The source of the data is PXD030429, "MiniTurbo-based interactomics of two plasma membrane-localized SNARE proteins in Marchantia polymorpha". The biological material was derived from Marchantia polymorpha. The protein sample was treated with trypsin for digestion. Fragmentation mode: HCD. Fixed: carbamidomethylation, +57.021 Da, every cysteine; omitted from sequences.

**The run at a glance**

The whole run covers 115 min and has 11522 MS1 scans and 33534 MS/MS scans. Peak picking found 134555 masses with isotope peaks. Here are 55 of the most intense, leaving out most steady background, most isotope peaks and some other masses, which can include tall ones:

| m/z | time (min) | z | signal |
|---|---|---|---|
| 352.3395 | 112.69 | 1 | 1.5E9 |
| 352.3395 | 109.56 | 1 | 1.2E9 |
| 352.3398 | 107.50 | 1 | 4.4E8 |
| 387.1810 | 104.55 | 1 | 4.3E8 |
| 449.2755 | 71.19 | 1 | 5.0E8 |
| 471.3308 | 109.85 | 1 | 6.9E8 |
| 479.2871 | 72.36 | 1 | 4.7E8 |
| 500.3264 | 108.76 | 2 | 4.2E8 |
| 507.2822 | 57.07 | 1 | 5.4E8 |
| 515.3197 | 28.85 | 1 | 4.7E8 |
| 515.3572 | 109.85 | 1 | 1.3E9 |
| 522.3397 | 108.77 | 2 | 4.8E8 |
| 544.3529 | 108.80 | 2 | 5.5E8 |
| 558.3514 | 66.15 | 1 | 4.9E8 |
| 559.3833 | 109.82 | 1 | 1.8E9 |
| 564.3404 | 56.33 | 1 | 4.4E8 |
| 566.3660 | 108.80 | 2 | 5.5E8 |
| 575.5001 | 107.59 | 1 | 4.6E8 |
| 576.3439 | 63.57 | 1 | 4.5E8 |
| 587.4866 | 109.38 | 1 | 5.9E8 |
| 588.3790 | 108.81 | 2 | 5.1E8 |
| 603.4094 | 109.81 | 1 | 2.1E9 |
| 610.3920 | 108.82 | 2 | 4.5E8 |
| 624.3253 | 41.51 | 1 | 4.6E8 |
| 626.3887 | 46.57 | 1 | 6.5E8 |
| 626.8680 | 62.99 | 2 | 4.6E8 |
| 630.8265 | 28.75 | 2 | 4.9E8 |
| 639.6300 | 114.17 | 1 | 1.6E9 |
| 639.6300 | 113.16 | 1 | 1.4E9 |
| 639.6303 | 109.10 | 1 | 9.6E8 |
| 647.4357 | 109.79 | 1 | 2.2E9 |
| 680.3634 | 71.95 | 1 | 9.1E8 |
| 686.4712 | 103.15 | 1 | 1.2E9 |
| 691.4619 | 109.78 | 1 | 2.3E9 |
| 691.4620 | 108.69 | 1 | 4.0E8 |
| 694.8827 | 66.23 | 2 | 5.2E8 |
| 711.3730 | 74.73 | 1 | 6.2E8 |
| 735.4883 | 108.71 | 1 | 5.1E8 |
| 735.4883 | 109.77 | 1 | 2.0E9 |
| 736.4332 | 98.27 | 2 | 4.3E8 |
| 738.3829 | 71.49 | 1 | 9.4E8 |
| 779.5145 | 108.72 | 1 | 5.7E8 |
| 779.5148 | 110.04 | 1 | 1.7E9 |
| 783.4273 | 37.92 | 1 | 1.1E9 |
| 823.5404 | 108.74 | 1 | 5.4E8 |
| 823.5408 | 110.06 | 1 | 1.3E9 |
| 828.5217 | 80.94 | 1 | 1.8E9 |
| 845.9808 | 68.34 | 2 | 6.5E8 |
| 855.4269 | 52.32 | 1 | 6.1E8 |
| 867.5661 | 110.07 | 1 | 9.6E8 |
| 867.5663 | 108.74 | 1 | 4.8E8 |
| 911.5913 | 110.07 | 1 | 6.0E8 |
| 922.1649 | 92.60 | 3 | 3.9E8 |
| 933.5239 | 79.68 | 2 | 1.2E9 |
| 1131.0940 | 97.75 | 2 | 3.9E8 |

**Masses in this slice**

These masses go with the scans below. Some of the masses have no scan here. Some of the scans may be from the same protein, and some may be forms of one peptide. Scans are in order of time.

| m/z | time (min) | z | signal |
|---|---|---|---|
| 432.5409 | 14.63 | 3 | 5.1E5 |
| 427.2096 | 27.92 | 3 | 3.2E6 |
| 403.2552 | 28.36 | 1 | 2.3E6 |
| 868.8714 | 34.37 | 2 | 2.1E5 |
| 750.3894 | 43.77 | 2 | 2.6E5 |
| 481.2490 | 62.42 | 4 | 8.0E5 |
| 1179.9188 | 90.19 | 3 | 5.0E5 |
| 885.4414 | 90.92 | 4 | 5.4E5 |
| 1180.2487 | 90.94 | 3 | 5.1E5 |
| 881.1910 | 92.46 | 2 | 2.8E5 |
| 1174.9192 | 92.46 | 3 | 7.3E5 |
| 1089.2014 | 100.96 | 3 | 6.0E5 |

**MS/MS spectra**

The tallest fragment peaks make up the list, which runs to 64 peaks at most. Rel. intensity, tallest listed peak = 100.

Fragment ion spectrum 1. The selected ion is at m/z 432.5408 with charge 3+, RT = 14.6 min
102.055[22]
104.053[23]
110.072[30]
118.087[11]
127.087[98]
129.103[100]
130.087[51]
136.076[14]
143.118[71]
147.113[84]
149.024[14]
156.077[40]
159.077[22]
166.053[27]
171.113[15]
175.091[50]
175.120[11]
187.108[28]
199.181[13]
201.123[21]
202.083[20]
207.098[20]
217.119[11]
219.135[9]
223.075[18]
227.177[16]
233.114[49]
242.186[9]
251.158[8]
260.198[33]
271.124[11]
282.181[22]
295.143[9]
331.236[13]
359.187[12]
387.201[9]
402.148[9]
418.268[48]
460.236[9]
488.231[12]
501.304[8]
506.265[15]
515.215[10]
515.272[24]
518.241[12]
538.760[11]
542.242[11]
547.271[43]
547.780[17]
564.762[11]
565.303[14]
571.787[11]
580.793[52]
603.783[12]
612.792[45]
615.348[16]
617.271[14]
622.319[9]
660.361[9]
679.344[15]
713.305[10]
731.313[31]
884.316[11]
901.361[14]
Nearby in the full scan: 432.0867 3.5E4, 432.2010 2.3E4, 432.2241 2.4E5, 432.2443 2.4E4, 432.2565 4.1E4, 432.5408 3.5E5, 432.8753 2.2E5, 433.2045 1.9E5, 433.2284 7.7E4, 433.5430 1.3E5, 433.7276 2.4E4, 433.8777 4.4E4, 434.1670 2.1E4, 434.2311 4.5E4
Ions assigned: y1 +K at 147.113, y2 +I at 260.198, y3 +A at 331.236, y4 +S at 418.268, y5 +M[Oxidation] at 565.303, y6 +G at 622.319, y7 +G at 679.344, y10++ +REE at 547.271, y11++ +M at 612.792, b3 +AMR at 359.187, b4 +E at 488.231, b5 +E at 617.271, b7 +GG at 731.313, y1-H2O at 129.103, y1-NH3 at 130.087, y2-H2O at 242.186, y4-NH3++ at 201.123, y5-CH4SO at 501.304, y7-CH4SO at 615.348, y10-CH4SO++ at 515.272, y10-NH3++ at 538.760, y11-CH4SO++ at 580.793, y11-H2O++ at 603.783, b7-H2O at 713.305, a2 at 175.091, a4 at 460.236, immonium E at 102.055, immonium M at 104.053
Peptide candidates:
1. AMREEGGM[Oxidation]SAIK (0.99)
Protein: Glutamine synthetase (AXG93_2899s1310, A0A176VCM0)

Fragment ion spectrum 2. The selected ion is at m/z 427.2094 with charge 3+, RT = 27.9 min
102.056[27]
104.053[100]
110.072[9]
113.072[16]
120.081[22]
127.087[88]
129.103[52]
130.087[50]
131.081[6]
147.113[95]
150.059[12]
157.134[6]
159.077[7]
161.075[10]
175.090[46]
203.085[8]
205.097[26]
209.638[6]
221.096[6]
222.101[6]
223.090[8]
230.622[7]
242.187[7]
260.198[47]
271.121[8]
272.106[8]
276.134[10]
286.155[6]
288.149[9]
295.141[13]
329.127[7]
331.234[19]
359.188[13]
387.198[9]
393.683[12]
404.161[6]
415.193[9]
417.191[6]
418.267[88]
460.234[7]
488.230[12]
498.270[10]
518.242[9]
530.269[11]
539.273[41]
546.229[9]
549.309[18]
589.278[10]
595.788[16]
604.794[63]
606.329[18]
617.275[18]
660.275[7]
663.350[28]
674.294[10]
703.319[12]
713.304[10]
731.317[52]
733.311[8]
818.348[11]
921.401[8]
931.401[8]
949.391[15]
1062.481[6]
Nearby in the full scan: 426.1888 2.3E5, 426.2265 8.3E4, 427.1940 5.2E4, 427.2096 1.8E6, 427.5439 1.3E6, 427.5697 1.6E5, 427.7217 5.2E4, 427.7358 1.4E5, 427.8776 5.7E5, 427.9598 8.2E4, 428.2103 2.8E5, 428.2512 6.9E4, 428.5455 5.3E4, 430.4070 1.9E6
Compared with scan 1, this peptide measures about 15.99 Da lighter. The peaks in common include scan 1's b3, b4, b5, b7, y1, y2, y3 and y4. Moved by the same mass, divided by the ion's charge: that scan's y5 to 549.309, y6 to 606.329, y7 to 663.350, y10++ to 539.273, y11++ to 604.794.
Ions assigned: y1 +K at 147.113, y2 +I at 260.198, y3 +A at 331.234, y4 +S at 418.267, y4++ at 209.638, y5 +M at 549.309, y6 +G at 606.329, y7 +G at 663.350, y10++ +REE at 539.273, y11++ +M at 604.794, b2 +AM at 203.085, b3 +R at 359.188, b4 +E at 488.230, b5 +E at 617.275, b6 +G at 674.294, b7 +G at 731.317, b9 +MS at 949.391, y1-H2O at 129.103, y1-NH3 at 130.087, y2-H2O at 242.187, y10-H2O++ at 530.269, y11-H2O++ at 595.788, b7-H2O at 713.304, a2 at 175.090, a4 at 460.234, a5 at 589.278, a7 at 703.319, a9 at 921.401, SA-CO internal at 131.081, SA internal at 159.077, MR internal at 288.149, REE internal at 415.193, MRE internal at 417.191, immonium E at 102.056, immonium M at 104.053
Peptide candidates:
1. AMREEGGMSAIK (0.99)
Protein: Glutamine synthetase (AXG93_2899s1310, A0A176VCM0)

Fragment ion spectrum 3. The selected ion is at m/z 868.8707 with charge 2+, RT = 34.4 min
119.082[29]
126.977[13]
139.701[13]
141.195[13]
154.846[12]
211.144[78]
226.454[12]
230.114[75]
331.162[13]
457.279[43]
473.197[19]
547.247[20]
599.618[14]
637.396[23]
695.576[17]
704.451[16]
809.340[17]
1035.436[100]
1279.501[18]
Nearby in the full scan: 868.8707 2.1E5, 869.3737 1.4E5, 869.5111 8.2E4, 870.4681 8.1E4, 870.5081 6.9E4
Ions assigned: y5 at 547.247, y7 +FD at 809.340, y9 +PE at 1035.436, b2 +TQ at 230.114, b3 +T at 331.162, y4-NH3 at 473.197
Peptide candidates:
1. TQTQQDPEFDGDEAR (0.90)
Protein: Uncharacterized protein (AXG93_2167s1030, A0A176W416)

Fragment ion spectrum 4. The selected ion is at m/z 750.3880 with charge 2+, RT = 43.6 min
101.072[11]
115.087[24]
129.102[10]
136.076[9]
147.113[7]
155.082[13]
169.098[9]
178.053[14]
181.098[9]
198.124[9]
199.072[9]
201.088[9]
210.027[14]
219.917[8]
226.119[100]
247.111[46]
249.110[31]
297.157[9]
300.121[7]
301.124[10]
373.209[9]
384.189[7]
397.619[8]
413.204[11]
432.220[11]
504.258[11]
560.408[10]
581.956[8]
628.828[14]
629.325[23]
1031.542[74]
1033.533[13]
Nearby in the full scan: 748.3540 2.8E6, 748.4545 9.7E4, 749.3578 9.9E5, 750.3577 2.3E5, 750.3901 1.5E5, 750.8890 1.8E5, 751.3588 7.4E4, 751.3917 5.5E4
Ions assigned: none made
Peptide candidates: unassigned

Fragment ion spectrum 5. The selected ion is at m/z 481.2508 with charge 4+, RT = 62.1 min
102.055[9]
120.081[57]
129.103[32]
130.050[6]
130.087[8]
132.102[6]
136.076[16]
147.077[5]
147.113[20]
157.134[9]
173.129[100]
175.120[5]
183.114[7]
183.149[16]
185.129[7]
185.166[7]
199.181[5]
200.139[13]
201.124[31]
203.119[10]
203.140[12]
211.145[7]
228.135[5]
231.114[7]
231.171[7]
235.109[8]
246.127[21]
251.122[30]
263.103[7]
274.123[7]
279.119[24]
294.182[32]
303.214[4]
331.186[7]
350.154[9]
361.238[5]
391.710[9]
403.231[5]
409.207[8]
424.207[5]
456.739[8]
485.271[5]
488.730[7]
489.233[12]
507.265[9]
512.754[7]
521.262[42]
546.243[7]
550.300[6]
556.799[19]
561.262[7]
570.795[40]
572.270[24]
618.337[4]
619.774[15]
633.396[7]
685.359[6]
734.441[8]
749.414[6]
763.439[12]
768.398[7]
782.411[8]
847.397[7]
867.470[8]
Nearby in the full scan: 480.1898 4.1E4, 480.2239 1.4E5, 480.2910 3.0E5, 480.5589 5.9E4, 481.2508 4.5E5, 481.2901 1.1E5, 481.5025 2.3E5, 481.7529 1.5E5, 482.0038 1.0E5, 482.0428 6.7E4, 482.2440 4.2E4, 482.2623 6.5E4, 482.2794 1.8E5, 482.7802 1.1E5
Ions assigned: y1 +K at 147.113, y2 +F at 294.182, y3 +D at 409.207, y4 +Y at 572.270, y5 +I at 685.359, y6 +P at 782.411, y6++ at 391.710, y14+++ at 550.300, b2 +CL at 274.123, b8++ at 456.739, b9++ +E at 521.262, b10++ +V at 570.795, y1-H2O at 129.103, y1-NH3 at 130.087, b9-NH3++ at 512.754, a2 at 246.127, PIYD internal at 489.233, immonium E at 102.055, immonium F at 120.081, immonium Y at 136.076
Peptide candidates:
1. CLKEGRPAEVPIYDFK (0.99)
Protein: CYTH domain-containing protein (MARPO_0030s0147, A0A2R6X8K2)

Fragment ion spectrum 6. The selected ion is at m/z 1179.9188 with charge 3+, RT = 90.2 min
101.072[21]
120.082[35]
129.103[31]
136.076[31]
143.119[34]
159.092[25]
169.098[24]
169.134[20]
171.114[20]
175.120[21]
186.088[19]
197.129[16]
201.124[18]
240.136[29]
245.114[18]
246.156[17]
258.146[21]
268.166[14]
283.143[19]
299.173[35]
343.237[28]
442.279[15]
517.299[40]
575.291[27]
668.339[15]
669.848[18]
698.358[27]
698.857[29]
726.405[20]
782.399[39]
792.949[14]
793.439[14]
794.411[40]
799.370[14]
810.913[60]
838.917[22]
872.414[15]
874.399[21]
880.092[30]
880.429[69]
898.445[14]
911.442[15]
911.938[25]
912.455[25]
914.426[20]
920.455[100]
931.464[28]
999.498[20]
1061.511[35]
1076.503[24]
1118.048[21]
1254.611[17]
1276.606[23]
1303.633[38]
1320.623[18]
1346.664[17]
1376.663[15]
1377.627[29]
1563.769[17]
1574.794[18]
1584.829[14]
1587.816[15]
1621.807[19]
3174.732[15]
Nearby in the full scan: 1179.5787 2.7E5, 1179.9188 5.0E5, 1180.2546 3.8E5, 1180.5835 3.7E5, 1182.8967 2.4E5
Ions assigned: y1 +R at 175.120, y2 +A at 246.156, y6 at 726.405, y8 +GD at 898.445, y9 +T at 999.498, y12++ +PLE at 669.848, y13++ +G at 698.358, y15 +PA at 1563.769, y15++ at 782.399, y16++ +G at 810.913, y24++ at 1303.633, b2 +IS at 201.124, b3 +G at 258.146, b9 at 931.464, y8-H2O at 880.429, b3-H2O at 240.136, b9-NH3 at 914.426, IGP internal at 268.166, PGQ internal at 283.143, INA internal at 299.173, immonium Q at 101.072, immonium F at 120.082, immonium W at 159.092, y13++ 13C at 698.857
Peptide candidates:
1. ISGINAEVM[Oxidation]PGQWEFQIGPAGPLETGDHVMIAR with an M+1 precursor (0.90)
Protein: Glutamine synthetase (AXG93_2899s1310, A0A176VCM0)

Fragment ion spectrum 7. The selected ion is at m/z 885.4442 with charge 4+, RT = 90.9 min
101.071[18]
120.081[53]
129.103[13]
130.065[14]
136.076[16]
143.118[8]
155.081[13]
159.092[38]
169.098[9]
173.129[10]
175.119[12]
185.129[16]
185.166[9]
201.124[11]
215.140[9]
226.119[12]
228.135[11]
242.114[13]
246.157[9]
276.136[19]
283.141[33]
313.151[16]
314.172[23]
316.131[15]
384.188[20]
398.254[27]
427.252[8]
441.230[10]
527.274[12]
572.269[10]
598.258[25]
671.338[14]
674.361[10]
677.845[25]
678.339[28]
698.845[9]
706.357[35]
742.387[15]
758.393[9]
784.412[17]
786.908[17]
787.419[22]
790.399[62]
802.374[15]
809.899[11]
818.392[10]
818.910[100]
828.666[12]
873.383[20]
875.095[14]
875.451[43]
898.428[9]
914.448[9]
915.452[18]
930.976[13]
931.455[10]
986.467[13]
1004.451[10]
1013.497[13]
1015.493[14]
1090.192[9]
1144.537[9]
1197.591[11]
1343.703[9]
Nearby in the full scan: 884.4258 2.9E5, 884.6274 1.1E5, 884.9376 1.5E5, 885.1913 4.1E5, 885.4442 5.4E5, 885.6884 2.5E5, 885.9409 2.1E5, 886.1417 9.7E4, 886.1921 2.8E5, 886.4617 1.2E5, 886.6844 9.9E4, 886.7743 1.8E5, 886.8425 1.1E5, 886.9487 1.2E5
Ions assigned: y1 +R at 175.119, y2 +A at 246.157, y8 at 914.448, y9 +T at 1015.493, y10 +E at 1144.537, y12++ +PL at 677.845, y13++ +G at 706.357, y15++ +PA at 790.399, y15+++ at 527.274, y16++ +G at 818.910, y17++ +I at 875.451, b2 +IS at 201.124, b8 at 784.412, b9 +M at 915.452, b12 +PGQ at 1197.591, y16-CH4SO++ at 786.908, y16-H2O++ at 809.899, y18-NH3++ at 930.976, b9-NH3 at 898.428, a2 at 173.129, PG internal at 155.081, PA internal at 169.098, IA internal at 185.129, GPA internal at 226.119, IN internal at 228.135, FQ internal at 276.136, PGQ internal at 283.141, WE internal at 316.131, PGQWE internal at 598.258, immonium Q at 101.071, immonium F at 120.081, immonium W at 159.092
Peptide candidates:
1. ISGINAEVMPGQWEFQIGPAGPLETGDHVM[Oxidation]IAR with an M+2 precursor (0.85)
2. other (0.15)
Protein: Glutamine synthetase (AXG93_2899s1310, A0A176VCM0)

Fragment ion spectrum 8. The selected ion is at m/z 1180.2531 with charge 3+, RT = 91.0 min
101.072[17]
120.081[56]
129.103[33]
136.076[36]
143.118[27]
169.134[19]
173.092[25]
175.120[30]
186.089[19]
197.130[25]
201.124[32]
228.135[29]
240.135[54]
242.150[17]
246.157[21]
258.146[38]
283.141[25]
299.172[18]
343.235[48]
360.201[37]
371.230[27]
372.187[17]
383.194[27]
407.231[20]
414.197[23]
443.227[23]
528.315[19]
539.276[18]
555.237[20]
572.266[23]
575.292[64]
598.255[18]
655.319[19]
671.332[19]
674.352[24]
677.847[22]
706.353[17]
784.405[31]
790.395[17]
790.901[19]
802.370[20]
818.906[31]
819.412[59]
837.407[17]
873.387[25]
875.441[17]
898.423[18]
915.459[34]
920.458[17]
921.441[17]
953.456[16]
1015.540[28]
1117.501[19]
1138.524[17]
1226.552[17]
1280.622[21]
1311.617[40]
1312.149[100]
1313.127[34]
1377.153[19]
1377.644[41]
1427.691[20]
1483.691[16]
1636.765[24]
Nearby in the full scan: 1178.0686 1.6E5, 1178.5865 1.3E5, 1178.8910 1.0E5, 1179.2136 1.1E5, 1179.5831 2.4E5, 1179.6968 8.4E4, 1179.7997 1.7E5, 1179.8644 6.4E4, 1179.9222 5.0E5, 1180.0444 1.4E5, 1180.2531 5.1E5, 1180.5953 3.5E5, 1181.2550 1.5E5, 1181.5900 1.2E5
Ions assigned: y1 +R at 175.120, y2 +A at 246.157, y12++ at 677.847, y13++ +G at 706.353, y15++ +PA at 790.395, y16++ +G at 818.906, y17++ +I at 875.441, y24++ at 1311.617, y25++ +M at 1377.153, b2 +IS at 201.124, b3 +G at 258.146, b4 +I at 371.230, b8 at 784.405, b9 +M at 915.459, y13-CH4SO++ at 674.352, b3-H2O at 240.135, b6-NH3 at 539.276, b9-NH3 at 898.423, a4 at 343.235, PGQ internal at 283.141, INA internal at 299.172, SGIN internal at 372.187, NAEV internal at 414.197, immonium Q at 101.072, immonium F at 120.081, y15++ 13C at 790.901, y16++ 13C at 819.412, y25++ 13C at 1377.644
Peptide candidates:
1. ISGINAEVMPGQWEFQIGPAGPLETGDHVM[Oxidation]IAR with an M+2 precursor (0.65)
2. ISGINAEVMPGQWEFQ[Deamidated]IGPAGPLETGDHVM[Oxidation]IAR with an M+1 precursor (0.15)
3. ISGINAEVMPGQ[Deamidated]WEFQIGPAGPLETGDHVM[Oxidation]IAR with an M+1 precursor (0.10)
Either deamidation, or the instrument picked a heavier isotope.
Protein: Glutamine synthetase (AXG93_2899s1310, A0A176VCM0)

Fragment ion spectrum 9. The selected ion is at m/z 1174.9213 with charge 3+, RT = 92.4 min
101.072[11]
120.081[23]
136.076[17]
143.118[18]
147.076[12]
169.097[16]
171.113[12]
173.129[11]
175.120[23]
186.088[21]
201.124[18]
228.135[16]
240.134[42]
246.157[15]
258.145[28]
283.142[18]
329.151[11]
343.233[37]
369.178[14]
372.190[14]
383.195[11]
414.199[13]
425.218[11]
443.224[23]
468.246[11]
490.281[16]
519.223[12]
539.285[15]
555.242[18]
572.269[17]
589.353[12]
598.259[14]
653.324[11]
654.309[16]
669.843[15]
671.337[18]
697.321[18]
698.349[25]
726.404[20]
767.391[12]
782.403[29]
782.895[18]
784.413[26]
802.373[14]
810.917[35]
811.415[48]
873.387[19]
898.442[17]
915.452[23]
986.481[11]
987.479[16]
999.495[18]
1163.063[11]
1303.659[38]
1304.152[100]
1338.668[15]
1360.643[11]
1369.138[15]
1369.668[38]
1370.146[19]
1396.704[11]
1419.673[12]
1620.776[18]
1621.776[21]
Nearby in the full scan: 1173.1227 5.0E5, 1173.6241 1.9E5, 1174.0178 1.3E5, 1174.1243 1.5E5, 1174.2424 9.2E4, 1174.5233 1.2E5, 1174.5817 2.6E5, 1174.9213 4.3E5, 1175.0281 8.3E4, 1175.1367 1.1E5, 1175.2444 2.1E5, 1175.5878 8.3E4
Ions assigned: y1 +R at 175.120, y2 +A at 246.157, y4 +MI at 490.281, y5 +V at 589.353, y6 +H at 726.404, y8 +GD at 898.442, y9 +T at 999.495, y12 +PLE at 1338.668, y12++ at 669.843, y13++ +G at 698.349, y15++ +PA at 782.403, y16++ +G at 810.917, y24++ at 1303.659, y25++ +M at 1369.138, b2 +IS at 201.124, b3 +G at 258.145, b8 at 784.413, b9 +M at 915.452, y25-NH3++ at 1360.643, b3-H2O at 240.134, b5-NH3 at 468.246, b6-NH3 at 539.285, b8-NH3 at 767.391, a2 at 173.129, GI-CO internal at 143.118, PA internal at 169.097, GI internal at 171.113, NA internal at 186.088, IN internal at 228.135, PGQ internal at 283.142, SGIN internal at 372.190, NAEV internal at 414.199, PGQWE internal at 598.259, immonium Q at 101.072, immonium F at 120.081, y16++ 13C at 811.415, y24++ 13C at 1304.152
Peptide candidates:
1. ISGINAEVMPGQWEFQIGPAGPLETGDHVMIAR with an M+2 precursor (0.65)
2. ISGINAEVMPGQWEFQ[Deamidated]IGPAGPLETGDHVMIAR with an M+1 precursor (0.20)
Either deamidation, or the instrument picked a heavier isotope.
Protein: Glutamine synthetase (AXG93_2899s1310, A0A176VCM0)

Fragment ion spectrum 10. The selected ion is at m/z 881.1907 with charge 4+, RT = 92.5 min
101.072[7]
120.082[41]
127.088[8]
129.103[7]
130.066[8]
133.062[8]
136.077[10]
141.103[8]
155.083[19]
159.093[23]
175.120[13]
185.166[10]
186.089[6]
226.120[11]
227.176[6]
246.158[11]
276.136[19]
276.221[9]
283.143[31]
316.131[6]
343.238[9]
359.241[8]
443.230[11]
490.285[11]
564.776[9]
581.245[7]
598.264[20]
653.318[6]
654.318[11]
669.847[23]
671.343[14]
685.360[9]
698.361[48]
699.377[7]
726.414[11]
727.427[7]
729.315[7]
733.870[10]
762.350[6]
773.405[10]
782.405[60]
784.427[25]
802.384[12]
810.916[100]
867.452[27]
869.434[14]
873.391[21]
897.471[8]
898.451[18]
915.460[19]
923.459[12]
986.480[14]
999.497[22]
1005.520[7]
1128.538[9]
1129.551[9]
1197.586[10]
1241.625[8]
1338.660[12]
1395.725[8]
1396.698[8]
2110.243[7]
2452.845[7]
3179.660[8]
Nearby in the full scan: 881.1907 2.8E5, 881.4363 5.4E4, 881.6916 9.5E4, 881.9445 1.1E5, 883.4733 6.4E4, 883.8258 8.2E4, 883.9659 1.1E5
Ions assigned: y1 +R at 175.120, y2 +A at 246.158, y3 +I at 359.241, y4 +M at 490.285, y6 +HV at 726.414, y8 +GD at 898.451, y9 +T at 999.497, y10 +E at 1128.538, y10++ at 564.776, y11 +L at 1241.625, y12 +P at 1338.660, y12++ at 669.847, y13 +G at 1395.725, y13++ at 698.361, y14++ +A at 733.870, y15++ +P at 782.405, y16++ +G at 810.916, y17++ +I at 867.452, y24+++ at 869.434, b7 at 685.360, b8 +V at 784.427, b9 +M at 915.460, b12 +PGQ at 1197.586, y15-H2O++ at 773.405, y16-NH3++ at 802.384, PG-CO internal at 127.088, PG internal at 155.083, NA internal at 186.089, GPA internal at 226.120, FQ internal at 276.136, PGQ internal at 283.143, WE internal at 316.131, PGQWE internal at 598.264, immonium Q at 101.072, immonium F at 120.082, immonium W at 159.093, y10 13C at 1129.551
Peptide candidates:
1. ISGINAEVMPGQWEFQIGPAGPLETGDHVMIAR with an M+1 precursor (0.95)
Protein: Glutamine synthetase (AXG93_2899s1310, A0A176VCM0)

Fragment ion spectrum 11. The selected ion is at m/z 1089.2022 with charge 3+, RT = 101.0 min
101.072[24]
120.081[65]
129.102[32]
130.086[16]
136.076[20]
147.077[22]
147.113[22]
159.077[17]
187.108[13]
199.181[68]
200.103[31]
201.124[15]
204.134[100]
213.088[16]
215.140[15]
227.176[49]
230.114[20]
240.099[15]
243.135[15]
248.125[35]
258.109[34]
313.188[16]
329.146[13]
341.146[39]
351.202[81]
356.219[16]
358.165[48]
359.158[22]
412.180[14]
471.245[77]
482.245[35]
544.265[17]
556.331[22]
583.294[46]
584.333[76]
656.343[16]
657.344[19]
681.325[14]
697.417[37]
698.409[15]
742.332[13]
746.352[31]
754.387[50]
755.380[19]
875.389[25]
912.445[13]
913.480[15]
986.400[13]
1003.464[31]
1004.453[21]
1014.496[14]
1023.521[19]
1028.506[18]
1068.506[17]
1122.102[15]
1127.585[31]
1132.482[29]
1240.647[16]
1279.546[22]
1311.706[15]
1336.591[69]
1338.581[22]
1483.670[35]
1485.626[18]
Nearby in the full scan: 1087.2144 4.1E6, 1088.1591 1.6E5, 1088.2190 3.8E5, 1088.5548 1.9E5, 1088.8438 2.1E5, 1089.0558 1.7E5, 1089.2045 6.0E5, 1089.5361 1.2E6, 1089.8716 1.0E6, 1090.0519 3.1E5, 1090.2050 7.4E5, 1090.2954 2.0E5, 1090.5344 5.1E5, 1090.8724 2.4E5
Ions assigned: y1 +K at 147.113, y2 +G at 204.134, y3 +F at 351.202, y4 +M at 482.245, y5 +T at 583.294, y6 +Y at 746.352, y7 +E at 875.389, y8 +Q at 1003.464, y9 +E at 1132.482, y10 +F at 1279.546, y11 +G at 1336.591, y12 +F at 1483.670, y12++ at 742.332, b2 +LI at 227.176, b3 +E at 356.219, b4 +D at 471.245, b5 +I at 584.333, b6 +L at 697.417, b8 +SE at 913.480, b9 +D at 1028.506, b10 +V at 1127.585, b11 +L at 1240.647, b12 +A at 1311.706, y1-H2O at 129.102, y1-NH3 at 130.086, y2-NH3 at 187.108, y17-H2O++ at 1004.453, a2 at 199.181, a5 at 556.331, AQ internal at 200.103, LS internal at 201.124, TL internal at 215.140, QE-CO internal at 230.114, QE-H2O internal at 240.099, IE internal at 243.135, QE internal at 258.109, LAQ internal at 313.188, AQE internal at 329.146, QET-H2O internal at 341.146, QET internal at 359.158, immonium Q at 101.072, immonium F at 120.081, immonium Y at 136.076
Peptide candidates:
1. LIEDILSEDVLAQETLFGFEQEYTMFGK (0.99)
Protein: Glutamine synthetase (AXG93_2899s1310, A0A176VCM0)

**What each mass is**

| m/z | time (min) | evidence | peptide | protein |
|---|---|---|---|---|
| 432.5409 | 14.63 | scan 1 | AMREEGGM[Oxidation]SAIK | Glutamine synthetase (A0A176VCM0) |
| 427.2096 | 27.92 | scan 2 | AMREEGGMSAIK | Glutamine synthetase (A0A176VCM0) |
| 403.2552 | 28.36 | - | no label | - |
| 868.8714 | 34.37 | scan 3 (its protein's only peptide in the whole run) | TQTQQDPEFDGDEAR | Uncharacterized protein (A0A176W416) (rests on one peptide) |
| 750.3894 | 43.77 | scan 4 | no label | - |
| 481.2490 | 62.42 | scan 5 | CLKEGRPAEVPIYDFK | CYTH domain-containing protein (A0A2R6X8K2) |
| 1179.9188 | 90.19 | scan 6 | ISGINAEVM[Oxidation]PGQWEFQIGPAGPLETGDHVMIAR with an M+1 precursor | Glutamine synthetase (A0A176VCM0) |
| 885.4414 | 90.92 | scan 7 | ISGINAEVMPGQWEFQIGPAGPLETGDHVM[Oxidation]IAR with an M+2 precursor | Glutamine synthetase (A0A176VCM0) |
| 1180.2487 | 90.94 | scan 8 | ISGINAEVMPGQWEFQIGPAGPLETGDHVM[Oxidation]IAR with an M+2 precursor (uncertain) | Glutamine synthetase (A0A176VCM0) |
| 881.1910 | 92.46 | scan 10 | ISGINAEVMPGQWEFQIGPAGPLETGDHVMIAR with an M+1 precursor | Glutamine synthetase (A0A176VCM0) |
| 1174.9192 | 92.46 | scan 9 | ISGINAEVMPGQWEFQIGPAGPLETGDHVMIAR with an M+2 precursor (uncertain) | Glutamine synthetase (A0A176VCM0) |
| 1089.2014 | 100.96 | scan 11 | LIEDILSEDVLAQETLFGFEQEYTMFGK | Glutamine synthetase (A0A176VCM0) |

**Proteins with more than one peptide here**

- Scans 1, 2, 6, 7, 8, 9, 10 and 11: 3 peptides of Glutamine synthetase (AXG93_2899s1310, A0A176VCM0). These scans cover residues 187-214, 262-294 and 332-343 of its 465 residues.